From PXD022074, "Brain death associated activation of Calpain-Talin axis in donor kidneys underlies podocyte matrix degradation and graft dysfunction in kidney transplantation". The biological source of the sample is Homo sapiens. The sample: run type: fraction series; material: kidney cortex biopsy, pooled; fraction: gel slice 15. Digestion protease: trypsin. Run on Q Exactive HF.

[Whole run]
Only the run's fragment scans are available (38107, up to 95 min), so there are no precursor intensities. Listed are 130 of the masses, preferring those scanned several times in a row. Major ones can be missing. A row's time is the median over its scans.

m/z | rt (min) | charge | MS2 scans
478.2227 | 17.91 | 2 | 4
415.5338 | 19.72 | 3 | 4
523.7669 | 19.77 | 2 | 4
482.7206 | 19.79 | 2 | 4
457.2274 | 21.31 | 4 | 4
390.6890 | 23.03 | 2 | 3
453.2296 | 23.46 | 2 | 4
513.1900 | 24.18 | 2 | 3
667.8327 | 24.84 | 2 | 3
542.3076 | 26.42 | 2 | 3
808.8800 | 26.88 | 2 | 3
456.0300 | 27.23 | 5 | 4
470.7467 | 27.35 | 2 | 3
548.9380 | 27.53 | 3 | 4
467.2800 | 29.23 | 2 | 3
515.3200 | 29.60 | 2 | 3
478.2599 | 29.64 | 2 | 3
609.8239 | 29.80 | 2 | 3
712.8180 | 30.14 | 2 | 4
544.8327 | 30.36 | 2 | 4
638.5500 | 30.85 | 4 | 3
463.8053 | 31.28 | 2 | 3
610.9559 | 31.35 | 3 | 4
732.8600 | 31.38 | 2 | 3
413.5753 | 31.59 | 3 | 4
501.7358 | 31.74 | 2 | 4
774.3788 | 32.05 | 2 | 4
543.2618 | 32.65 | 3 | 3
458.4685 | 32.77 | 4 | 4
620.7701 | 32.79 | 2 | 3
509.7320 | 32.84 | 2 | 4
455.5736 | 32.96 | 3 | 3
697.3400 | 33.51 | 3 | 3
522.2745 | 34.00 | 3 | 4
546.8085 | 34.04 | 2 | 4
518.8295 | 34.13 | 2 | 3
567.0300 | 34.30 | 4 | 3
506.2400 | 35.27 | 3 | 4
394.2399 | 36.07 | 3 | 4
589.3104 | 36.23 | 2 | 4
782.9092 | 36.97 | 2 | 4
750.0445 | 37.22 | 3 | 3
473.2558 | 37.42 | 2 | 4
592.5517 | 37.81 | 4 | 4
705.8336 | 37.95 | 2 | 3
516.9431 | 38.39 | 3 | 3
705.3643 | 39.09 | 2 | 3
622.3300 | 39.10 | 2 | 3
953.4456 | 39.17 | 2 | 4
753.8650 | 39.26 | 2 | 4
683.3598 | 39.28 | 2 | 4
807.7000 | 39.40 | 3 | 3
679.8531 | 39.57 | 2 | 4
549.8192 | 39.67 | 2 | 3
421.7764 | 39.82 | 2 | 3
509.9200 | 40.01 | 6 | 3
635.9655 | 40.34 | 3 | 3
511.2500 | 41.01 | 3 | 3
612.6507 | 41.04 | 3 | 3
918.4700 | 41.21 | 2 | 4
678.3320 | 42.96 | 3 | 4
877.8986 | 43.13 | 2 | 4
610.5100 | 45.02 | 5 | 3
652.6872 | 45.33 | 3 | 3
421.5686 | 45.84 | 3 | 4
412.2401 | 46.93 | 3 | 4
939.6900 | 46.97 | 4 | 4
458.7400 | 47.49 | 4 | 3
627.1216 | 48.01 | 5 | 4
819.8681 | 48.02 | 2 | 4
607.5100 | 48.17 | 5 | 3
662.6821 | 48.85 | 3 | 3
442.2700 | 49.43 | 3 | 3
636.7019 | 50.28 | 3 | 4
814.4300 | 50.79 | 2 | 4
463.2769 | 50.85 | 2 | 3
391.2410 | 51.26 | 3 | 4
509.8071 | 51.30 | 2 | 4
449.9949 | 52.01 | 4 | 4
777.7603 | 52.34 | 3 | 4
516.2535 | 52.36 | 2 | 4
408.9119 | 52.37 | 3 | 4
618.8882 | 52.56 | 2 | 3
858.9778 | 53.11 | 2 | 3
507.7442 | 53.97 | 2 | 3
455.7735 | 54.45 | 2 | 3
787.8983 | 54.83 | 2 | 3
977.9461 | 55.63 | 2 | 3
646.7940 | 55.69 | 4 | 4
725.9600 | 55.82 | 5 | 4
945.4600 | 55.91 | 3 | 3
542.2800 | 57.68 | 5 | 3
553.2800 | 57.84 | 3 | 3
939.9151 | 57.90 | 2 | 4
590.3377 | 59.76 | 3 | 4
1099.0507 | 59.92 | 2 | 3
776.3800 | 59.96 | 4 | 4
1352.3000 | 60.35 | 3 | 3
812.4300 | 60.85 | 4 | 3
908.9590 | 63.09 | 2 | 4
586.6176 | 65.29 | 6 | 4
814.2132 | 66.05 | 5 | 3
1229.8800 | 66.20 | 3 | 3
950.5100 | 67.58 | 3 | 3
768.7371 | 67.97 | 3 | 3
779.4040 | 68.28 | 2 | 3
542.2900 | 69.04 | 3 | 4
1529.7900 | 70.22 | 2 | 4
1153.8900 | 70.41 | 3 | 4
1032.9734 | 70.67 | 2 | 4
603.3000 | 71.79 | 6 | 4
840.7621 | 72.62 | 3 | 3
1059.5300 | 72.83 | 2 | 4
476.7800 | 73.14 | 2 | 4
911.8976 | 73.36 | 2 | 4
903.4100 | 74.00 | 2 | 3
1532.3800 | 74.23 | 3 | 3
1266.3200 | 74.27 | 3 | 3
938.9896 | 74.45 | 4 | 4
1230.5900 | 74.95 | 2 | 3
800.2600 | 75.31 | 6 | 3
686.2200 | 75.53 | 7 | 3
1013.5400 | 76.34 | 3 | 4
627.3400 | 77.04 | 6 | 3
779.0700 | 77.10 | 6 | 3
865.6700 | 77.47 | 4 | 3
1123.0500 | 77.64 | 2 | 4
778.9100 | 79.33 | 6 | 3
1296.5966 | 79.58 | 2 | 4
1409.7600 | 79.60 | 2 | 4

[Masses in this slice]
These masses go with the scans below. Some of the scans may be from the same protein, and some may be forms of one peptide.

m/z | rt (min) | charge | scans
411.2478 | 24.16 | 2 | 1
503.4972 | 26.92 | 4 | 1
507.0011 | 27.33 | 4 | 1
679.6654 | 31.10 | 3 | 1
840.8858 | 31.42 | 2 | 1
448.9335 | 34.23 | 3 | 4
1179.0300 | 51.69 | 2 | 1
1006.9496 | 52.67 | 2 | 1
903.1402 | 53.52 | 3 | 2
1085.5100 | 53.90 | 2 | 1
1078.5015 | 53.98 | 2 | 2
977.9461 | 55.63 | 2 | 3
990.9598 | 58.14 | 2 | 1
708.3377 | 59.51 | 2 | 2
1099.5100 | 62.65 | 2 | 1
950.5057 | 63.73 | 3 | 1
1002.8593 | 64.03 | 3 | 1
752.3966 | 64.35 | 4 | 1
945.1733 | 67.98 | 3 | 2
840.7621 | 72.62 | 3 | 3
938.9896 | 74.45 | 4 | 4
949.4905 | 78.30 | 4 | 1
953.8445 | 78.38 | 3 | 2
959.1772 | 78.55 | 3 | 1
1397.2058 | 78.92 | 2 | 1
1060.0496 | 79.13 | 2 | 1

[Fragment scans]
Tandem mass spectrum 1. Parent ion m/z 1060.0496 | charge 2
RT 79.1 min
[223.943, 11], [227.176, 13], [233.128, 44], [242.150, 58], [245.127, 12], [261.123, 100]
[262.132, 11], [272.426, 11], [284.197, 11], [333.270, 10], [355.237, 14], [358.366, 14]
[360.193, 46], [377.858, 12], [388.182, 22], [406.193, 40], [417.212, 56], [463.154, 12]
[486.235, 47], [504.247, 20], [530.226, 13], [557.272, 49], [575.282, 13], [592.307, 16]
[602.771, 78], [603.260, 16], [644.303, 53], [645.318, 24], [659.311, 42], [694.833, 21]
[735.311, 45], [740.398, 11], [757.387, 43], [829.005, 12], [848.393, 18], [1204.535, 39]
Labelled peaks: 406.193 (y4) | 261.123 (b2 +[Delta:H(2)C(2)]-YA) | 360.193 (b3 +V) | 417.212 (b4 +G) | 504.247 (b5 +S) | 575.282 (b6 +A) | 735.311 (b7 +C[Carbamidomethyl]) | 848.393 (b8 +I) | 1204.535 (b13) | 388.182 (y4-H2O) | 486.235 (b5-H2O) | 557.272 (b6-H2O) | 233.128 (a2) | 227.176 (int II) | 242.150 (int IQ) | 284.197 (int IAV) | 355.237 (int IIQ)
Shortlist:
1. [Delta:H(2)C(2)]-YAVGSAC[Carbamidomethyl]IGGGQGIAVIIQSTA (low)
Source protein: 3-ketoacyl-CoA thiolase, mitochondrial (ACAA2, P42765), if the peptide is right

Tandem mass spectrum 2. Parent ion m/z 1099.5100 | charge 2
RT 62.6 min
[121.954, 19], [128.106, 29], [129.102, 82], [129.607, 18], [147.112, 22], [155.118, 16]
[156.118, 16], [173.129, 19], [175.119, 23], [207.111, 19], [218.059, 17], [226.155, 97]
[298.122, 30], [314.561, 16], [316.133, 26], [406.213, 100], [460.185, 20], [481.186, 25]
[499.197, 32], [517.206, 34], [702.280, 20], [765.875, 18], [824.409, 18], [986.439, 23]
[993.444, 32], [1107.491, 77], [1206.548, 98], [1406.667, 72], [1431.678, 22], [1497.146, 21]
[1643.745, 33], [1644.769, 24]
Labelled peaks: 147.112 (y1 +K) | 406.213 (y3 +C[Carbamidomethyl]V) | 993.444 (y8) | 1107.491 (y9 +N) | 1206.548 (y10 +V) | 1406.667 (y12 +SI) | 316.133 (b2 +[Acetyl]-LC[Carbamidomethyl]) | 460.185 (b4 +GS) | 517.206 (b5 +G) | 129.102 (y1-H2O) | 298.122 (b2-H2O) | 499.197 (b5-H2O) | 128.106 (a1) | 218.059 (int C[Carbamidomethyl]G)
Shortlist:
1. [Acetyl]-LC[Carbamidomethyl]GSGFQSIVNGC[Carbamidomethyl]QEIC[Carbamidomethyl]VK (high)
Source protein: 3-ketoacyl-CoA thiolase, mitochondrial (ACAA2, P42765)

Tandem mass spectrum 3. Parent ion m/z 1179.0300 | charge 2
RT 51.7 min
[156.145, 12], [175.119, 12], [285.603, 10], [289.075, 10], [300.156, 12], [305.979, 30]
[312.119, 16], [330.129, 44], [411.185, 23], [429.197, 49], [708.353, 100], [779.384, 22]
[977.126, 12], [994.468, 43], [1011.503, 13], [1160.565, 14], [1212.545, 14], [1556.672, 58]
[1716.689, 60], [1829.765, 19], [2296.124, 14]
Labelled peaks: 175.119 (y1 +R) | 708.353 (y5) | 779.384 (y6 +A) | 994.468 (y8 +SQ) | 1212.545 (y10 +SM) | 1556.672 (y14) | 1716.689 (y15 +C[Carbamidomethyl]) | 1829.765 (y16 +L) | 330.129 (b3 +EAE) | 429.197 (b4 +V) | 312.119 (b3-H2O) | 411.185 (b4-H2O) | 300.156 (int AEV)
Shortlist:
1. EAEVVLC[Carbamidomethyl]GGTESMSQAPYC[Propionamide]VR (moderate)
Source protein: 3-ketoacyl-CoA thiolase, mitochondrial (ACAA2, P42765), if the peptide is right

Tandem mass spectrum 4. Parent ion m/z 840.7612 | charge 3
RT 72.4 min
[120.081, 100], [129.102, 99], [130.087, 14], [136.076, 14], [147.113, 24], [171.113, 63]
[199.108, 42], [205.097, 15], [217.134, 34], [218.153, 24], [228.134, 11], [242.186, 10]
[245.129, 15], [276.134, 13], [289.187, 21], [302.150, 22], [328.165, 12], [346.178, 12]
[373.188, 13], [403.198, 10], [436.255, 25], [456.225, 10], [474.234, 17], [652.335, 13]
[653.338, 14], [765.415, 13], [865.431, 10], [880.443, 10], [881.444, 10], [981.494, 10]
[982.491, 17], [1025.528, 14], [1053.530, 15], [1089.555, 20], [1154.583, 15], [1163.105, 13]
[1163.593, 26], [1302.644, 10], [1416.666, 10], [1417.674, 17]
Labelled peaks: 147.113 (y1 +K) | 218.153 (y2 +A) | 289.187 (y3 +A) | 436.255 (y4 +F) | 652.335 (y6 +SE) | 765.415 (y7 +L) | 880.443 (y8 +D) | 981.494 (y9 +T) | 199.108 (b2 +TP) | 346.178 (b3 +F) | 403.198 (b4 +G) | 474.234 (b5 +A) | 129.102 (y1-H2O) | 130.087 (y1-NH3) | 328.165 (b3-H2O) | 456.225 (b5-H2O) | 171.113 (a2) | 205.097 (int FG) | 217.134 (int PF-CO) | 228.134 (int GGL) | 242.186 (int LK) | 245.129 (int PF) | 276.134 (int FGA) | 302.150 (int PFG) | 373.188 (int PFGA) | 120.081 (immonium F) | 136.076 (immonium Y) | 881.444 (y8 13C)
Shortlist:
1. TPFGAYGGLLKDFTATDLSEFAAK (very high)
Source protein: 3-ketoacyl-CoA thiolase, mitochondrial (ACAA2, P42765)

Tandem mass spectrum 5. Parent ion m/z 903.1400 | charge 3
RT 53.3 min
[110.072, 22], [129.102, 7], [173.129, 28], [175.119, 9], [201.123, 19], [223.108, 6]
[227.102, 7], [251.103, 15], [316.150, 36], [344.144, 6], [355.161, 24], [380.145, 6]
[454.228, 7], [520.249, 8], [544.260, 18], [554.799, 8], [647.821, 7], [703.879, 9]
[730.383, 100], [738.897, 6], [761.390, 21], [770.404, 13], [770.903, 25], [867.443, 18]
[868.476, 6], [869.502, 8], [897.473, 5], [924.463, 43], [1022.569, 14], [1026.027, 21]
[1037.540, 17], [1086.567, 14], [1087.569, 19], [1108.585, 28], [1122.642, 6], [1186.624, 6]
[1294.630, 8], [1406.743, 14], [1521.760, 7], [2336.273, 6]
Labelled peaks: 175.119 (y1 +R) | 520.249 (y6) | 730.383 (y8 +PL) | 867.443 (y9 +H) | 924.463 (y10 +G) | 1037.540 (y11 +L) | 1108.585 (y12 +A) | 554.799 (y12 2+) | 1406.743 (y16) | 703.879 (y16 2+) | 1521.760 (y17 +N[Deamidated]) | 761.390 (y17 2+) | 1026.027 (y22 2+) | 201.123 (b2 +SL) | 316.150 (b3 +D) | 544.260 (b5 +LD) | 1087.569 (b10) | 1186.624 (b11 +V) | 223.108 (y5-H2O 2+) | 454.228 (y10-NH3 2+) | 173.129 (a2) | 897.473 (precursor-NH3 3+) | 344.144 (int DLD) | 110.072 (immonium H)
Shortlist:
1. SLDLDISKTNVN[Deamidated]GGAIALGHPLGGSGSR (very high)
Source protein: 3-ketoacyl-CoA thiolase, mitochondrial (ACAA2, P42765)

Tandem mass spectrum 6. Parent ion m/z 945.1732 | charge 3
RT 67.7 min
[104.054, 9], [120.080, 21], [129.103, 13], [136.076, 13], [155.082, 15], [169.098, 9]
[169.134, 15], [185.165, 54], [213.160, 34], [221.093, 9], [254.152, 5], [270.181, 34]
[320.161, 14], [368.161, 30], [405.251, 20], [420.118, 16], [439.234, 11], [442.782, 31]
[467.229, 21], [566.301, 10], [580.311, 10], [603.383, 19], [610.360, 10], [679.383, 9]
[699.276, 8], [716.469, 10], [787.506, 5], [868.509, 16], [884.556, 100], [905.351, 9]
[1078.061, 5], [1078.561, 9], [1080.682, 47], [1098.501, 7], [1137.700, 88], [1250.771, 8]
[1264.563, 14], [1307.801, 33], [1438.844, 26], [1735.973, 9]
Labelled peaks: 603.383 (y6) | 716.469 (y7 +I) | 787.506 (y8 +A) | 884.556 (y9 +P) | 442.782 (y9 2+) | 1080.682 (y11 +PV) | 1137.700 (y12 +G) | 1250.771 (y13 +I) | 1307.801 (y14 +G) | 1438.844 (y15 +M) | 868.509 (y18 2+ +PSI) | 1078.061 (y22 2+) | 213.160 (b2 +IV) | 270.181 (b3 +G) | 580.311 (b5 +YF) | 679.383 (b6 +V) | 1098.501 (b10) | 129.103 (y1-H2O) | 1264.563 (b12-H2O) | 185.165 (a2) | 155.082 (int GP) | 169.098 (int PA) | 221.093 (int GY) | 254.152 (int GPV) | 320.161 (int VGY) | 368.161 (int GYF) | 420.118 (int SGC[Carbamidomethyl]D) | 467.229 (int VGYF) | 104.054 (immonium M) | 120.080 (immonium F) | 136.076 (immonium Y) | 1078.561 (y22 2+ 13C)
Shortlist:
1. IVGYFVSGC[Carbamidomethyl]DPSIMGIGPVPAISGALKK (very high)
Source protein: 3-ketoacyl-CoA thiolase, mitochondrial (ACAA2, P42765)

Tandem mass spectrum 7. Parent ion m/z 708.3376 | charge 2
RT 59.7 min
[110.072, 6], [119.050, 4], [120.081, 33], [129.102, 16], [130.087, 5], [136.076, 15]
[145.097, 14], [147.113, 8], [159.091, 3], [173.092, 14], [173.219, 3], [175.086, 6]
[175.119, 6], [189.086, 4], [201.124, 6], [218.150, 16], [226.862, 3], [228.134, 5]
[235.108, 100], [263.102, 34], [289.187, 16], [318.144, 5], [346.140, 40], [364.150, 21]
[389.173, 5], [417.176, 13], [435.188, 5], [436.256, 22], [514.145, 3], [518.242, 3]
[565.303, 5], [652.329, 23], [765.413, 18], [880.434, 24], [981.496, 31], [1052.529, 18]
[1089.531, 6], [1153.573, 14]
Relative to scan 4, this peptide measures about 1104.60 Da lighter. Recurring here: scan 4's y1, y2, y3, y4, y6, y7, y8 and y9.
Labelled peaks: 147.113 (y1 +K) | 218.150 (y2 +A) | 289.187 (y3 +A) | 436.256 (y4 +F) | 565.303 (y5 +E) | 652.329 (y6 +S) | 765.413 (y7 +L) | 880.434 (y8 +D) | 981.496 (y9 +T) | 1052.529 (y10 +A) | 1153.573 (y11 +T) | 263.102 (b2 +DF) | 364.150 (b3 +T) | 435.188 (b4 +A) | 129.102 (y1-H2O) | 130.087 (y1-NH3) | 201.124 (y2-NH3) | 346.140 (b3-H2O) | 417.176 (b4-H2O) | 235.108 (a2) | 145.097 (int TA-CO) | 173.092 (int TA) | 120.081 (immonium F)
Shortlist:
1. DFTATDLSEFAAK (very high)
Source protein: 3-ketoacyl-CoA thiolase, mitochondrial (ACAA2, P42765)

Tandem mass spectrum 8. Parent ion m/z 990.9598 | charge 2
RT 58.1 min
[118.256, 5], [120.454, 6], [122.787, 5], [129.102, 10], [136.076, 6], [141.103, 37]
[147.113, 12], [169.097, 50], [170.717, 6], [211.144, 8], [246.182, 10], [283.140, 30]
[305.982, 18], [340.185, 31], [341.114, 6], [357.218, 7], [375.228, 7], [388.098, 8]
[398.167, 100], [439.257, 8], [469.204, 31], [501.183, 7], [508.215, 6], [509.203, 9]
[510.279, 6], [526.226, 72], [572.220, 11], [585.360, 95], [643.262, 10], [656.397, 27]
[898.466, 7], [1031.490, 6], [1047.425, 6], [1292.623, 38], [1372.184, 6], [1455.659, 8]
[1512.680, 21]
Labelled peaks: 147.113 (y1 +K) | 246.182 (y2 +V) | 375.228 (y3 +E) | 585.360 (y5 +PI) | 656.397 (y6 +A) | 1292.623 (y11) | 169.097 (b2 +[Delta:H(2)C(2)]-AA) | 283.140 (b3 +N) | 398.167 (b4 +D) | 469.204 (b5 +A) | 526.226 (b6 +G) | 129.102 (y1-H2O) | 357.218 (y3-H2O) | 898.466 (y8-H2O) | 508.215 (b6-H2O) | 509.203 (b6-NH3) | 1047.425 (b10-H2O) | 141.103 (a2) | 211.144 (int PI) | 340.185 (int PIE) | 439.257 (int PIEV) | 136.076 (immonium Y)
Shortlist:
1. [Delta:H(2)C(2)]-AANDAGYFNDEMAPIEVK (high)
Source protein: 3-ketoacyl-CoA thiolase, mitochondrial (ACAA2, P42765)

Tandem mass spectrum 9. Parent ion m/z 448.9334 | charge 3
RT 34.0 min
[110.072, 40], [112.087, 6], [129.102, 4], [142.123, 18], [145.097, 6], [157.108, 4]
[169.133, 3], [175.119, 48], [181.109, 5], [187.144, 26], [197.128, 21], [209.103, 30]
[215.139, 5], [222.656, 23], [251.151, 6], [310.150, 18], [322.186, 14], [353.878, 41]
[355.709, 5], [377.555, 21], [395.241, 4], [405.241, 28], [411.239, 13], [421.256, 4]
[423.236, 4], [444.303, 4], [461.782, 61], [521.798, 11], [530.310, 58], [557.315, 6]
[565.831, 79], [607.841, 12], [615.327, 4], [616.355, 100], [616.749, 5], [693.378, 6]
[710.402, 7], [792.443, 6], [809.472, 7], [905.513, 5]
Labelled peaks: 175.119 (y1 +R) | 444.303 (y3 +LR) | 222.656 (y3 2+) | 710.402 (y5 +HE) | 355.709 (y5 2+) | 809.472 (y6 +V) | 405.241 (y6 2+) | 461.782 (y7 2+ +L) | 530.310 (y8 2+ +H) | 353.878 (y8 3+) | 565.831 (y9 2+ +A) | 377.555 (y9 3+) | 616.355 (y10 2+ +T) | 411.239 (y10 3+) | 215.139 (b2 +IT) | 423.236 (b4 +AH) | 157.108 (y1-H2O) | 693.378 (y5-NH3) | 792.443 (y6-NH3) | 521.798 (y8-NH3 2+) | 557.315 (y9-NH3 2+) | 607.841 (y10-NH3 2+) | 197.128 (b2-H2O) | 187.144 (a2) | 395.241 (a4) | 181.109 (int AH-CO) | 209.103 (int AH) | 251.151 (int HL) | 310.150 (int TAH) | 322.186 (int AHL) | 421.256 (int AHLV) | 110.072 (immonium H) | 112.087 (immonium R-NH3)
Shortlist:
1. ITAHLVHELRR (very high)
Source protein: 3-ketoacyl-CoA thiolase, mitochondrial (ACAA2, P42765)

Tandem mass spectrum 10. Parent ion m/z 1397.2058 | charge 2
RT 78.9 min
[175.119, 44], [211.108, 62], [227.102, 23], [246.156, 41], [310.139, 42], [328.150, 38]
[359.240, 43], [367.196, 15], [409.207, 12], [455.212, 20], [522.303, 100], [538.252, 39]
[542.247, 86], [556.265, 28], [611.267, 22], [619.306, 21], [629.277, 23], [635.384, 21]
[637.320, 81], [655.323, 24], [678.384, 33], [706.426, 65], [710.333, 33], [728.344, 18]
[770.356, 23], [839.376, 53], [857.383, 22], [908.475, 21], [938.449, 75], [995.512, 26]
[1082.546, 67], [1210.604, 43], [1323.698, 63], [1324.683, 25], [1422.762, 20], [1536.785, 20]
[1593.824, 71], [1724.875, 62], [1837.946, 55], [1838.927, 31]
Labelled peaks: 175.119 (y1 +R) | 246.156 (y2 +A) | 359.240 (y3 +L) | 522.303 (y4 +Y) | 635.384 (y5 +I) | 706.426 (y6 +A) | 908.475 (y8 +SD) | 995.512 (y9 +S) | 1082.546 (y10 +S) | 1210.604 (y11 +Q) | 1323.698 (y12 +L) | 1422.762 (y13 +V) | 1536.785 (y14 +N) | 1593.824 (y15 +G) | 1724.875 (y16 +M) | 1837.946 (y17 +I) | 455.212 (b4) | 556.265 (b5 +T) | 655.323 (b6 +V) | 770.356 (b7 +D) | 857.383 (b8 +S) | 211.108 (b2-H2O) | 538.252 (b5-H2O) | 637.320 (b6-H2O) | 839.376 (b8-H2O) | 938.449 (b9-H2O) | 227.102 (int PE) | 310.139 (int PET-H2O) | 328.150 (int PET) | 542.247 (int PETVD) | 629.277 (int PETVDS)
Shortlist:
1. [Acetyl]-VSPETVDSVIMGNVLQSSSDAIYLAR (high)
Source protein: 3-ketoacyl-CoA thiolase, mitochondrial (ACAA2, P42765)

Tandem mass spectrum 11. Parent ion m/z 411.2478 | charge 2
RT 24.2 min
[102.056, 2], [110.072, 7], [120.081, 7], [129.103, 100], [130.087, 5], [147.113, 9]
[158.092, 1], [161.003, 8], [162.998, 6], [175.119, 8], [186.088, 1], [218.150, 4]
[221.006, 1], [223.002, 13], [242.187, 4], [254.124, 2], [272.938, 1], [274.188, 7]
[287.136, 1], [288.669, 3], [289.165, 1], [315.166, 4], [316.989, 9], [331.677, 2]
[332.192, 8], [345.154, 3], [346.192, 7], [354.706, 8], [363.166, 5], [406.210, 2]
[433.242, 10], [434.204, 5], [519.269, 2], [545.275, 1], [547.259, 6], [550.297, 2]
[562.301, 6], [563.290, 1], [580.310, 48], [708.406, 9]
Labelled peaks: 147.113 (y1 +K) | 433.242 (y4 +QAS) | 580.310 (y5 +F) | 242.187 (b2 +KI) | 129.103 (y1-H2O) | 130.087 (y1-NH3) | 562.301 (y5-H2O) | 563.290 (y5-NH3) | 287.136 (int QAS) | 434.204 (int FQAS) | 120.081 (immonium F)
Shortlist:
1. KIFQASK (low)
2. IKFQASK (very low)
Source protein: Low-density lipoprotein receptor-related protein 2 (LRP2, P98164), if the peptide is right

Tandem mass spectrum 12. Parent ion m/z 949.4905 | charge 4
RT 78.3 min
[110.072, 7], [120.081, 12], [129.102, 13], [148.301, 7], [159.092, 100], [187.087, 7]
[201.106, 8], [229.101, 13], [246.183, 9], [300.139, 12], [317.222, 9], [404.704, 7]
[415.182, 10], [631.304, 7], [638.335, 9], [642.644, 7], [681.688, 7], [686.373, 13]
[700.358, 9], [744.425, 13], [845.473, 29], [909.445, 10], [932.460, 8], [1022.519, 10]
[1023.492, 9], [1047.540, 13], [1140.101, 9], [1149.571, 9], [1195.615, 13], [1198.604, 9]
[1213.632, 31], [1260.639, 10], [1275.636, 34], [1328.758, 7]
Labelled peaks: 246.183 (y2 +VK) | 317.222 (y3 +A) | 744.425 (y7) | 845.473 (y8 +T) | 1047.540 (y10 +AM) | 1275.636 (y12 +PM) | 638.335 (y12 2+) | 1198.604 (y22 2+) | 415.182 (b4) | 1213.632 (b11) | 700.358 (b12 2+ +W) | 1140.101 (b20 2+) | 1260.639 (b22 2+ +QL) | 129.102 (y1-H2O) | 932.460 (y17-NH3 2+) | 1195.615 (b11-H2O) | 201.106 (int PM-CO) | 229.101 (int PM) | 300.139 (int PMA) | 110.072 (immonium H) | 159.092 (immonium W)
Shortlist:
1. [Acetyl]-LGSDIKLEDSLWVSLTDQHVQLPMAMTAENLAVK (very low)
Source protein: 3-ketoacyl-CoA thiolase, mitochondrial (ACAA2, P42765), if the peptide is right

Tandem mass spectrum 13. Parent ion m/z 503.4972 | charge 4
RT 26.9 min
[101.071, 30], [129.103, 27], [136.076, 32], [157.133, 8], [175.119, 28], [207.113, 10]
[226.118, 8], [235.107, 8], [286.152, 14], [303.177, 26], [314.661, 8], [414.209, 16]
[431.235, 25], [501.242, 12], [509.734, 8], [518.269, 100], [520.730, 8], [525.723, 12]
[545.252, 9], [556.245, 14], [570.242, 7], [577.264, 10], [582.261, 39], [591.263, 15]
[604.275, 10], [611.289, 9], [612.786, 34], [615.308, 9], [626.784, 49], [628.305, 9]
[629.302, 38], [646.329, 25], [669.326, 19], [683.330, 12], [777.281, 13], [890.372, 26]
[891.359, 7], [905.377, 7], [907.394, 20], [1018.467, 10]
Labelled peaks: 175.119 (y1 +R) | 303.177 (y2 +Q) | 431.235 (y3 +Q) | 518.269 (y4 +S) | 646.329 (y5 +Q) | 615.308 (b5) | 890.372 (b7 +C[Carbamidomethyl]D) | 1018.467 (b8 +K) | 509.734 (b8 2+) | 591.263 (b9 2+ +Y) | 626.784 (b10 2+ +A) | 683.330 (b11 2+ +L) | 286.152 (y2-NH3) | 414.209 (y3-NH3) | 501.242 (y4-NH3) | 629.302 (y5-NH3) | 314.661 (y5-H2O 2+) | 582.261 (b9-H2O 2+) | 207.113 (int YA-CO) | 235.107 (int YA) | 101.071 (immonium Q) | 136.076 (immonium Y)
Shortlist:
1. ISREEC[Carbamidomethyl]DKYALQSQQR (very high)
Source protein: 3-ketoacyl-CoA thiolase, mitochondrial (ACAA2, P42765)

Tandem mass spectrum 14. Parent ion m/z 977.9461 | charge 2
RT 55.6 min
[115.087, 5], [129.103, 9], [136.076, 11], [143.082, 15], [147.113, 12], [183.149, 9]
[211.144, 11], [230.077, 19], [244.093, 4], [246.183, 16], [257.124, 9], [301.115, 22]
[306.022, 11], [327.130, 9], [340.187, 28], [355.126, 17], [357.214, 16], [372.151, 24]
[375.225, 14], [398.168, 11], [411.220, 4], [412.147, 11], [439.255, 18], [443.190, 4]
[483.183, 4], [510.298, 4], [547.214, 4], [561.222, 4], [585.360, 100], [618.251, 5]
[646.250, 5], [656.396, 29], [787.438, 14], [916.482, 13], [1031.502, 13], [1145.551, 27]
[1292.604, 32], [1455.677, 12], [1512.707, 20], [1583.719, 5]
Relative to scan 8, this peptide measures about 26.03 Da lighter. Shared peaks include that scan's y1, y2, y3, y5, y6 and y11.
Labelled peaks: 147.113 (y1 +K) | 246.183 (y2 +V) | 375.225 (y3 +E) | 585.360 (y5 +PI) | 656.396 (y6 +A) | 787.438 (y7 +M) | 916.482 (y8 +E) | 1031.502 (y9 +D) | 1145.551 (y10 +N) | 1292.604 (y11 +F) | 1455.677 (y12 +Y) | 1512.707 (y13 +G) | 1583.719 (y14 +A) | 143.082 (b2 +AA) | 257.124 (b3 +N) | 372.151 (b4 +D) | 443.190 (b5 +A) | 129.103 (y1-H2O) | 357.214 (y3-H2O) | 355.126 (b4-NH3) | 483.183 (b6-NH3) | 646.250 (b7-NH3) | 115.087 (a2) | 183.149 (int PI-CO) | 211.144 (int PI) | 230.077 (int ND) | 244.093 (int DAG) | 301.115 (int AND) | 340.187 (int PIE) | 439.255 (int PIEV) | 136.076 (immonium Y)
Shortlist:
1. AANDAGYFNDEMAPIEVK (very high)
Source protein: 3-ketoacyl-CoA thiolase, mitochondrial (ACAA2, P42765)

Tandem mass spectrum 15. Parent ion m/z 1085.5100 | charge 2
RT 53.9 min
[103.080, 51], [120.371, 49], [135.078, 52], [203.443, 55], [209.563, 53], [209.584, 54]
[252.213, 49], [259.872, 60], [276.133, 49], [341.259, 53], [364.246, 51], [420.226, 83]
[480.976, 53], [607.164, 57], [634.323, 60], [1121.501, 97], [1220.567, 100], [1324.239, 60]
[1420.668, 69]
Labelled peaks: 420.226 (y3 +C[Propionamide]VK) | 1121.501 (y9) | 1420.668 (y12 +SIV) | 1220.567 (b12)
Shortlist:
1. LC[Carbamidomethyl]GSGFQSIVNGC[Carbamidomethyl]QEIC[Propionamide]VK (very low)
Source protein: 3-ketoacyl-CoA thiolase, mitochondrial (ACAA2, P42765), if the peptide is right

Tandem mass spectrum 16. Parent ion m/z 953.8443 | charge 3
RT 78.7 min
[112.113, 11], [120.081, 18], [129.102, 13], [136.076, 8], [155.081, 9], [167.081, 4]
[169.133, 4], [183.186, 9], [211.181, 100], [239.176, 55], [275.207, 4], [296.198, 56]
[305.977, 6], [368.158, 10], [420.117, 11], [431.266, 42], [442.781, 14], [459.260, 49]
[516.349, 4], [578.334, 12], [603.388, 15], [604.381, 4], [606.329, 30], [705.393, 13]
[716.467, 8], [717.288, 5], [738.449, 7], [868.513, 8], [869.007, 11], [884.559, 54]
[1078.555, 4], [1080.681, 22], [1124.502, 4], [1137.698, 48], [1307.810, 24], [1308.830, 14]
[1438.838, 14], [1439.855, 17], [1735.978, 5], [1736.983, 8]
Against scan 6, the neutral mass is about 26.01 Da heavier. Shared peaks include scan 6's y7, y9, y9 2+, y11, y12, y14, y15 and y18 2+. Moved by the same mass: scan 6's b2 to 239.176, b3 to 296.198, b5 to 606.329, b6 to 705.393, b10 to 1124.502.
Labelled peaks: 275.207 (y2 +KK) | 516.349 (y5 +GAL) | 603.388 (y6 +S) | 716.467 (y7 +I) | 884.559 (y9 +PA) | 442.781 (y9 2+) | 1080.681 (y11 +PV) | 1137.698 (y12 +G) | 1307.810 (y14 +GI) | 1438.838 (y15 +M) | 868.513 (y18 2+ +PSI) | 239.176 (b2 +[Delta:H(2)C(2)]-IV) | 296.198 (b3 +G) | 459.260 (b4 +Y) | 606.329 (b5 +F) | 705.393 (b6 +V) | 1124.502 (b10) | 129.102 (y1-H2O) | 112.113 (a1) | 211.181 (a2) | 431.266 (a4) | 578.334 (a5) | 155.081 (int GP) | 368.158 (int GYF) | 420.117 (int SGC[Carbamidomethyl]D) | 120.081 (immonium F) | 136.076 (immonium Y) | 869.007 (y18 2+ 13C)
Shortlist:
1. [Delta:H(2)C(2)]-IVGYFVSGC[Carbamidomethyl]DPSIMGIGPVPAISGALKK (high)
Source protein: 3-ketoacyl-CoA thiolase, mitochondrial (ACAA2, P42765)

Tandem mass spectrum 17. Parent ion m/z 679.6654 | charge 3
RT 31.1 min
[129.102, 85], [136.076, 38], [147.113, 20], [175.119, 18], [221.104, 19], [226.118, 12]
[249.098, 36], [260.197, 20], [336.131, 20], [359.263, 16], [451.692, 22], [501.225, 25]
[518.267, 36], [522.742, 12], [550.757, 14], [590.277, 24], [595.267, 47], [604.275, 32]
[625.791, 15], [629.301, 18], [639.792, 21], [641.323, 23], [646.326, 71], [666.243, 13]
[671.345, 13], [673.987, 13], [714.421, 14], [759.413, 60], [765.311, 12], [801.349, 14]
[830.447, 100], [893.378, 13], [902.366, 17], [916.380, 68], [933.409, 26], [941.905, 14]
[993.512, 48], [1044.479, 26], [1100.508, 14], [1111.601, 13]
Against scan 13, the neutral mass is about 26.01 Da heavier. Recurring here: scan 13's y1, y4 and y5. Shifted by that mass, divided by the ion's charge: that scan's b5 to 641.323, b7 to 916.380, b8 to 1044.479, b8 2+ to 522.742, b9 2+ to 604.275.
Labelled peaks: 175.119 (y1 +R) | 518.267 (y4 +SQQ) | 646.326 (y5 +Q) | 759.413 (y6 +L) | 830.447 (y7 +A) | 993.512 (y8 +Y) | 641.323 (b5) | 801.349 (b6 +C[Carbamidomethyl]) | 916.380 (b7 +D) | 1044.479 (b8 +K) | 522.742 (b8 2+) | 604.275 (b9 2+ +Y) | 639.792 (b10 2+ +A) | 629.301 (y5-NH3) | 595.267 (b9-H2O 2+) | 673.987 (precursor-NH3 3+) | 136.076 (immonium Y)
Shortlist:
1. [Delta:H(2)C(2)]-ISREEC[Carbamidomethyl]DKYALQSQQR (moderate)
Source protein: 3-ketoacyl-CoA thiolase, mitochondrial (ACAA2, P42765), if the peptide is right

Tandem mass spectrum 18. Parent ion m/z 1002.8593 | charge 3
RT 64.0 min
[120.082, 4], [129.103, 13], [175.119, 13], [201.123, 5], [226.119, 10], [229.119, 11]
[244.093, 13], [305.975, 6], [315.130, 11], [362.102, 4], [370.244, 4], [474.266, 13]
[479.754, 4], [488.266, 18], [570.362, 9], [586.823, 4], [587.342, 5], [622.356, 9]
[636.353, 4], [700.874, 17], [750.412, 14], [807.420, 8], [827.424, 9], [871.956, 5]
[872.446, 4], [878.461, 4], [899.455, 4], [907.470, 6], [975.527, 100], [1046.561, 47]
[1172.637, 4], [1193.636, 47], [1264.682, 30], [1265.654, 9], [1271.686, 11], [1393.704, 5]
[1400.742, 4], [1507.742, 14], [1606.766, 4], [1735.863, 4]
Labelled peaks: 175.119 (y1 +R) | 474.266 (y4 +AVE) | 587.342 (y5 +L) | 750.412 (y6 +Y) | 878.461 (y7 +Q) | 975.527 (y8 +P) | 488.266 (y8 2+) | 1046.561 (y9 +A) | 1193.636 (y10 +F) | 1264.682 (y11 +A) | 1393.704 (y12 +E) | 1507.742 (y13 +N) | 1735.863 (y15 +EV) | 370.244 (b4) | 570.362 (b6 +SL) | 1172.637 (b11) | 586.823 (b11 2+) | 1271.686 (b12 +V) | 636.353 (b12 2+) | 1400.742 (b13 +E) | 700.874 (b13 2+) | 807.420 (b15 2+ +VN) | 871.956 (b16 2+ +E) | 907.470 (b17 2+ +A) | 479.754 (y8-NH3 2+) | 201.123 (int LS) | 226.119 (int PQ) | 229.119 (int DL) | 244.093 (int NE) | 315.130 (int NEA) | 362.102 (int DMD) | 120.082 (immonium F)
Shortlist:
1. KAGLSLKDMDLVEVNEAFAPQYLAVER (very high)
Source protein: 3-ketoacyl-CoA thiolase, mitochondrial (ACAA2, P42765)

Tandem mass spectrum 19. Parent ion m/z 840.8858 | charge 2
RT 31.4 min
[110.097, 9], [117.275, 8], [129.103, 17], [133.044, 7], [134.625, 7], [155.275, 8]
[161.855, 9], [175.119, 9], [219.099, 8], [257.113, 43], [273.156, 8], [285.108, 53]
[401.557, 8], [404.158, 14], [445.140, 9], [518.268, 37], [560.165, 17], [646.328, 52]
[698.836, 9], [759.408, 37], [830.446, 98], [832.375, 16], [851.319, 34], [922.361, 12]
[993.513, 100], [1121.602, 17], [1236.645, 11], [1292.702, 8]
Against scan 13, this peptide measures about 330.20 Da lighter. Shared peaks include scan 13's y1, y4 and y5. Shifted by that mass: scan 13's b5 to 285.108 (b2 here), b7 to 560.165 (b4 here).
Labelled peaks: 175.119 (y1 +R) | 518.268 (y4 +SQQ) | 646.328 (y5 +Q) | 759.408 (y6 +L) | 830.446 (y7 +A) | 993.513 (y8 +Y) | 1121.602 (y9 +K) | 1236.645 (y10 +D) | 698.836 (y11 2+ +C[Carbamidomethyl]) | 285.108 (b2 +[Delta:H(2)C(2)]-EE) | 445.140 (b3 +C[Carbamidomethyl]) | 560.165 (b4 +D) | 851.319 (b6 +KY) | 922.361 (b7 +A) | 257.113 (a2) | 832.375 (precursor-NH3 2+) | 404.158 (int C[Carbamidomethyl]DK) | 133.044 (immonium C(cam))
Shortlist:
1. [Delta:H(2)C(2)]-EEC[Carbamidomethyl]DKYALQSQQR (high)
Source protein: 3-ketoacyl-CoA thiolase, mitochondrial (ACAA2, P42765)

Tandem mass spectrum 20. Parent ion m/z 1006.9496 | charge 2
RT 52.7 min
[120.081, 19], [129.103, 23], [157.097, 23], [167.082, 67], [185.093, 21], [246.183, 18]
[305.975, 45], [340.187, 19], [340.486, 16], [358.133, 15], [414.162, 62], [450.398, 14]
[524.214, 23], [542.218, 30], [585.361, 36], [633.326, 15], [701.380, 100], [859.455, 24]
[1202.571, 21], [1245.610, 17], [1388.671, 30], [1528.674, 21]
Labelled peaks: 246.183 (y2 +VK) | 585.361 (y5 +PIE) | 1528.674 (y13) | 185.093 (b2 +[Acetyl]-AA) | 414.162 (b4 +ND) | 542.218 (b6 +AG) | 129.103 (y1-H2O) | 167.082 (b2-H2O) | 524.214 (b6-H2O) | 157.097 (a2) | 340.187 (int PIE) | 358.133 (int NDAG) | 120.081 (immonium F)
Shortlist:
1. [Acetyl]-AANDAGYFNDEM[Oxidation]APIEVK (very low)
Source protein: 3-ketoacyl-CoA thiolase, mitochondrial (ACAA2, P42765), if the peptide is right

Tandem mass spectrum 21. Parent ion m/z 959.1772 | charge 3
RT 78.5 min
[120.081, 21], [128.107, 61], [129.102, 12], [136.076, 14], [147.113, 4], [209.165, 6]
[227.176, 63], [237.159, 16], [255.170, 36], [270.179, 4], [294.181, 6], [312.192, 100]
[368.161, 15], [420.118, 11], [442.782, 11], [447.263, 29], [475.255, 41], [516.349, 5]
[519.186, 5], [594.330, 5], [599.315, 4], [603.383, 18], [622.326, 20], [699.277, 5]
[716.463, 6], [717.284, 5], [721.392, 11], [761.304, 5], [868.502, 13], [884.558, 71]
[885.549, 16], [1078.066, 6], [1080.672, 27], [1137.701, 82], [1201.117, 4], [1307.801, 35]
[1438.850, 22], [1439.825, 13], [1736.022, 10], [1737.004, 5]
Against scan 6, this peptide measures about 42.01 Da heavier. The peaks in common include scan 6's y9, y9 2+, y11, y12, y14, y15, y18 2+ and y22 2+. Moved by the same mass: that scan's b2 to 255.170, b3 to 312.192, b5 to 622.326, b6 to 721.392.
Labelled peaks: 147.113 (y1 +K) | 516.349 (y5) | 603.383 (y6 +S) | 716.463 (y7 +I) | 884.558 (y9 +PA) | 442.782 (y9 2+) | 1080.672 (y11 +PV) | 1137.701 (y12 +G) | 1307.801 (y14 +GI) | 1438.850 (y15 +M) | 1736.022 (y18 +PSI) | 868.502 (y18 2+) | 1078.066 (y22 2+) | 255.170 (b2 +[Acetyl]-IV) | 312.192 (b3 +G) | 475.255 (b4 +Y) | 622.326 (b5 +F) | 721.392 (b6 +V) | 129.102 (y1-H2O) | 237.159 (b2-H2O) | 294.181 (b3-H2O) | 128.107 (a1) | 227.176 (a2) | 447.263 (a4) | 594.330 (a5) | 368.161 (int GYF) | 420.118 (int SGC[Carbamidomethyl]D) | 120.081 (immonium F) | 136.076 (immonium Y)
Shortlist:
1. [Acetyl]-IVGYFVSGC[Carbamidomethyl]DPSIMGIGPVPAISGALKK (high)
Source protein: 3-ketoacyl-CoA thiolase, mitochondrial (ACAA2, P42765)

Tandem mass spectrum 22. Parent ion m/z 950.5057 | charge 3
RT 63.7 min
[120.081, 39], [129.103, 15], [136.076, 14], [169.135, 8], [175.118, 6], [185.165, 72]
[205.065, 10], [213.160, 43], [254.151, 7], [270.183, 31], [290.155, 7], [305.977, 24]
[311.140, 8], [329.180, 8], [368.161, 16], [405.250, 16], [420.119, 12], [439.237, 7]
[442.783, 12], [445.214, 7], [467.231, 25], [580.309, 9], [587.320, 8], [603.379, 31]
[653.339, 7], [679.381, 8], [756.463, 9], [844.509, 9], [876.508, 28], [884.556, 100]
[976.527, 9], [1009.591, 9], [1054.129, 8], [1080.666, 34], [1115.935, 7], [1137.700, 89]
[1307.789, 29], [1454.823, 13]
Compared with scan 6, this peptide measures about 16.00 Da heavier. Shared peaks include scan 6's b5, b6, y6, y9, y9 2+, y11, y12 and y14. Shifted by that mass, divided by the ion's charge: scan 6's y15 to 1454.823, y18 2+ to 876.508.
Labelled peaks: 603.379 (y6) | 884.556 (y9 +PAI) | 442.783 (y9 2+) | 1080.666 (y11 +PV) | 1137.700 (y12 +G) | 1307.789 (y14 +GI) | 1454.823 (y15 +M[Oxidation]) | 876.508 (y18 2+ +PSI) | 213.160 (b2 +IV) | 270.183 (b3 +G) | 580.309 (b5 +YF) | 679.381 (b6 +V) | 129.103 (y1-H2O) | 844.509 (y18-CH4SO 2+) | 185.165 (a2) | 205.065 (int M[Oxidation]G) | 254.151 (int GPV) | 311.140 (int YF) | 329.180 (int AISG) | 368.161 (int GYF) | 420.119 (int SGC[Carbamidomethyl]D) | 445.214 (int PSIM[Oxidation]) | 467.231 (int VGYF) | 120.081 (immonium F) | 136.076 (immonium Y)
Shortlist:
1. IVGYFVSGC[Carbamidomethyl]DPSIM[Oxidation]GIGPVPAISGALKK (high)
Source protein: 3-ketoacyl-CoA thiolase, mitochondrial (ACAA2, P42765)

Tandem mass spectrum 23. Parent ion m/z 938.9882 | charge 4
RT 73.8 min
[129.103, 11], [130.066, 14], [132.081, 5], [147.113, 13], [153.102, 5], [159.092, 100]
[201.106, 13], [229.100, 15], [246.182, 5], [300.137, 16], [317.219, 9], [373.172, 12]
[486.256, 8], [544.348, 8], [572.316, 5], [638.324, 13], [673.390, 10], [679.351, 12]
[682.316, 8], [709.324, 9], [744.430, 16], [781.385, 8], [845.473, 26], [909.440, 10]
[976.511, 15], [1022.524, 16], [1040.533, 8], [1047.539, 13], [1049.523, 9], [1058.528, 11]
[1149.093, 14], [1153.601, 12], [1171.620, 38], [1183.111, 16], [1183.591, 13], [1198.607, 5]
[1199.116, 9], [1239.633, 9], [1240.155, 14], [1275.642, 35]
Labelled peaks: 147.113 (y1 +K) | 246.182 (y2 +V) | 317.219 (y3 +A) | 544.348 (y5 +NL) | 673.390 (y6 +E) | 744.430 (y7 +A) | 845.473 (y8 +T) | 976.511 (y9 +M) | 1047.539 (y10 +A) | 1275.642 (y12 +PM) | 638.324 (y12 2+) | 1149.093 (y21 2+) | 1198.607 (y22 2+ +V) | 373.172 (b4) | 486.256 (b5 +I) | 1058.528 (b10) | 1171.620 (b11 +L) | 679.351 (b12 2+ +W) | 1183.111 (b21 2+) | 1239.633 (b22 2+ +L) | 129.103 (y1-H2O) | 153.102 (b2-H2O) | 1040.533 (b10-H2O) | 1153.601 (b11-H2O) | 201.106 (int PM-CO) | 229.100 (int PM) | 300.137 (int PMA) | 159.092 (immonium W) | 1199.116 (y22 2+ 13C)
Shortlist:
1. LGSDIKLEDSLWVSLTDQHVQLPMAMTAENLAVK (very high)
Source protein: 3-ketoacyl-CoA thiolase, mitochondrial (ACAA2, P42765)

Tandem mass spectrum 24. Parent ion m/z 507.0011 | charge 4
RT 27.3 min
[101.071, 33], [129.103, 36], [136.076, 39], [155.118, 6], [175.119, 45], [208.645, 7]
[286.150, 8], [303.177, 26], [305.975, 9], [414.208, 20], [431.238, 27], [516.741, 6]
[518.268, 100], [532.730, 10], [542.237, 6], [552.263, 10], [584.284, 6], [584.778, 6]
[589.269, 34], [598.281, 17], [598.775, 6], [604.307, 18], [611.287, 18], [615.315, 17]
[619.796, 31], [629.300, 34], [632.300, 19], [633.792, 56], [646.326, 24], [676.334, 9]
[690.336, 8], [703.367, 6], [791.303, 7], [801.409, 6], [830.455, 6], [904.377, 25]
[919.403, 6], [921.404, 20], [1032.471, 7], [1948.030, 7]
Labelled peaks: -
Shortlist: not identified

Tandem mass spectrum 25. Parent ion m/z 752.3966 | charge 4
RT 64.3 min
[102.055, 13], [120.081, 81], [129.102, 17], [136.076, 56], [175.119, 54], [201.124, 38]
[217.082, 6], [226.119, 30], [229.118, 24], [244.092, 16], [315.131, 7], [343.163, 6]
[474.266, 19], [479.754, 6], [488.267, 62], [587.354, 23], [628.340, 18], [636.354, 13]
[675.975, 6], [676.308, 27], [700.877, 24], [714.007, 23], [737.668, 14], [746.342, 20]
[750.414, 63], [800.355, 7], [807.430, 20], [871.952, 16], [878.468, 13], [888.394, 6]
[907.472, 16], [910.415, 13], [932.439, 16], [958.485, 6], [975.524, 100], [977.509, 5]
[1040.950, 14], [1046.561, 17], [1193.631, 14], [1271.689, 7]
The same neutral mass as scan 18, at another charge and at about the same time. Shared peaks include scan 18's y4, y5, y6, y7, y8, y8 2+, y9 and y10.
Labelled peaks: 175.119 (y1 +R) | 474.266 (y4 +AVE) | 587.354 (y5 +L) | 750.414 (y6 +Y) | 878.468 (y7 +Q) | 975.524 (y8 +P) | 488.267 (y8 2+) | 1046.561 (y9 +A) | 1193.631 (y10 +F) | 636.354 (b12 2+) | 700.877 (b13 2+ +E) | 807.430 (b15 2+ +VN) | 871.952 (b16 2+ +E) | 907.472 (b17 2+ +A) | 479.754 (y8-NH3 2+) | 120.081 (b3-H2O 2+) | 201.124 (int LS) | 226.119 (int PQ) | 229.118 (int DL) | 244.092 (int NE) | 315.131 (int NEA) | 343.163 (int EVN) | 102.055 (immonium E) | 136.076 (immonium Y)
Shortlist:
1. KAGLSLKDMDLVEVNEAFAPQYLAVER (high)
Source protein: 3-ketoacyl-CoA thiolase, mitochondrial (ACAA2, P42765)

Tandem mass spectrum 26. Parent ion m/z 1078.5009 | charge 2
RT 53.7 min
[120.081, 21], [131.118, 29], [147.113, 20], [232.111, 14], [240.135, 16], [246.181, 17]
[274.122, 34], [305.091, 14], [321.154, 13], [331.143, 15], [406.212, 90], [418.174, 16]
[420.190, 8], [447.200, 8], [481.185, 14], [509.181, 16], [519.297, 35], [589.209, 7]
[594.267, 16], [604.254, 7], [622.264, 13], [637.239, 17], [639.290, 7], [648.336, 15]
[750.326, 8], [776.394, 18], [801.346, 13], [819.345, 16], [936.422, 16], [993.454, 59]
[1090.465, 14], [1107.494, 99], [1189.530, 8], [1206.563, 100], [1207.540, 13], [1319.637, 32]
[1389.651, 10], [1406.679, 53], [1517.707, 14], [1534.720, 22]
Compared with scan 2, this peptide measures about 42.02 Da lighter. The peaks in common include scan 2's y1, y3, y8, y9, y10 and y12. Moved by the same mass: scan 2's b2 to 274.122, b4 to 418.174.
Labelled peaks: 147.113 (y1 +K) | 246.181 (y2 +V) | 406.212 (y3 +C[Carbamidomethyl]) | 519.297 (y4 +I) | 648.336 (y5 +E) | 776.394 (y6 +Q) | 936.422 (y7 +C[Carbamidomethyl]) | 993.454 (y8 +G) | 1107.494 (y9 +N) | 1206.563 (y10 +V) | 1319.637 (y11 +I) | 1406.679 (y12 +S) | 1534.720 (y13 +Q) | 274.122 (b2 +LC[Carbamidomethyl]) | 331.143 (b3 +G) | 418.174 (b4 +S) | 622.264 (b6 +GF) | 750.326 (b7 +Q) | 1090.465 (y9-NH3) | 1189.530 (y10-NH3) | 1389.651 (y12-NH3) | 1517.707 (y13-NH3) | 604.254 (b6-H2O) | 819.345 (b8-H2O) | 594.267 (a6) | 305.091 (int C[Carbamidomethyl]GS) | 420.190 (int SGFQ) | 120.081 (immonium F)
Shortlist:
1. LC[Carbamidomethyl]GSGFQSIVNGC[Carbamidomethyl]QEIC[Carbamidomethyl]VK (very high)
Source protein: 3-ketoacyl-CoA thiolase, mitochondrial (ACAA2, P42765)

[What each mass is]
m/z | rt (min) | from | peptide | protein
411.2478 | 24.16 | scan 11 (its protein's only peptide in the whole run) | KIFQASK (uncertain) | LRP2, if the peptide is right (rests on one peptide)
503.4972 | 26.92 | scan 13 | ISREEC[Carbamidomethyl]DKYALQSQQR | ACAA2
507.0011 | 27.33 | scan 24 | no label | -
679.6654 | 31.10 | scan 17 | [Delta:H(2)C(2)]-ISREEC[Carbamidomethyl]DKYALQSQQR (uncertain) | ACAA2, if the peptide is right
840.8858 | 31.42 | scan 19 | [Delta:H(2)C(2)]-EEC[Carbamidomethyl]DKYALQSQQR | ACAA2
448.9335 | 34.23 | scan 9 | ITAHLVHELRR | ACAA2
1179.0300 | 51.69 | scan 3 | EAEVVLC[Carbamidomethyl]GGTESMSQAPYC[Propionamide]VR (uncertain) | ACAA2, if the peptide is right
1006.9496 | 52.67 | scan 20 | [Acetyl]-AANDAGYFNDEM[Oxidation]APIEVK (only a guess) | ACAA2, if the peptide is right
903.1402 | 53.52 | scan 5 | SLDLDISKTNVN[Deamidated]GGAIALGHPLGGSGSR | ACAA2
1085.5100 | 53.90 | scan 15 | LC[Carbamidomethyl]GSGFQSIVNGC[Carbamidomethyl]QEIC[Propionamide]VK (only a guess) | ACAA2, if the peptide is right
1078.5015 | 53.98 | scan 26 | LC[Carbamidomethyl]GSGFQSIVNGC[Carbamidomethyl]QEIC[Carbamidomethyl]VK | ACAA2
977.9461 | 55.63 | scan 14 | AANDAGYFNDEMAPIEVK | ACAA2
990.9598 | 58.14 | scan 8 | [Delta:H(2)C(2)]-AANDAGYFNDEMAPIEVK | ACAA2
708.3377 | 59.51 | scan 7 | DFTATDLSEFAAK | ACAA2
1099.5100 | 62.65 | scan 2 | [Acetyl]-LC[Carbamidomethyl]GSGFQSIVNGC[Carbamidomethyl]QEIC[Carbamidomethyl]VK | ACAA2
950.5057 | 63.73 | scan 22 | IVGYFVSGC[Carbamidomethyl]DPSIM[Oxidation]GIGPVPAISGALKK | ACAA2
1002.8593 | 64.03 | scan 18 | KAGLSLKDMDLVEVNEAFAPQYLAVER | ACAA2
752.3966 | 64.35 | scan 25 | KAGLSLKDMDLVEVNEAFAPQYLAVER | ACAA2
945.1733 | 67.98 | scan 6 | IVGYFVSGC[Carbamidomethyl]DPSIMGIGPVPAISGALKK | ACAA2
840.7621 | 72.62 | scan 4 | TPFGAYGGLLKDFTATDLSEFAAK | ACAA2
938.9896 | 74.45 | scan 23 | LGSDIKLEDSLWVSLTDQHVQLPMAMTAENLAVK | ACAA2
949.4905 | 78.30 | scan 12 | [Acetyl]-LGSDIKLEDSLWVSLTDQHVQLPMAMTAENLAVK (only a guess) | ACAA2, if the peptide is right
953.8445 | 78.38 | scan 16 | [Delta:H(2)C(2)]-IVGYFVSGC[Carbamidomethyl]DPSIMGIGPVPAISGALKK | ACAA2
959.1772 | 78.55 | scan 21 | [Acetyl]-IVGYFVSGC[Carbamidomethyl]DPSIMGIGPVPAISGALKK | ACAA2
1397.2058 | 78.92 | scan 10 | [Acetyl]-VSPETVDSVIMGNVLQSSSDAIYLAR | ACAA2
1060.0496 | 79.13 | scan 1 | [Delta:H(2)C(2)]-YAVGSAC[Carbamidomethyl]IGGGQGIAVIIQSTA (only a guess) | ACAA2, if the peptide is right

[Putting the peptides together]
- Scans 2, 4, 5, 6, 7, 8, 9, 10, 13, 14, 16, 18, 19, 21, 22, 23, 25 and 26: 12 peptides of 3-ketoacyl-CoA thiolase, mitochondrial (ACAA2, P42765). These scans cover residues 15-38, 46-71, 91-109, 138-171, 174-189, 192-209 and 279-371 of its 397 residues. Scans 1, 3, 12, 15, 17 and 20 may belong here too.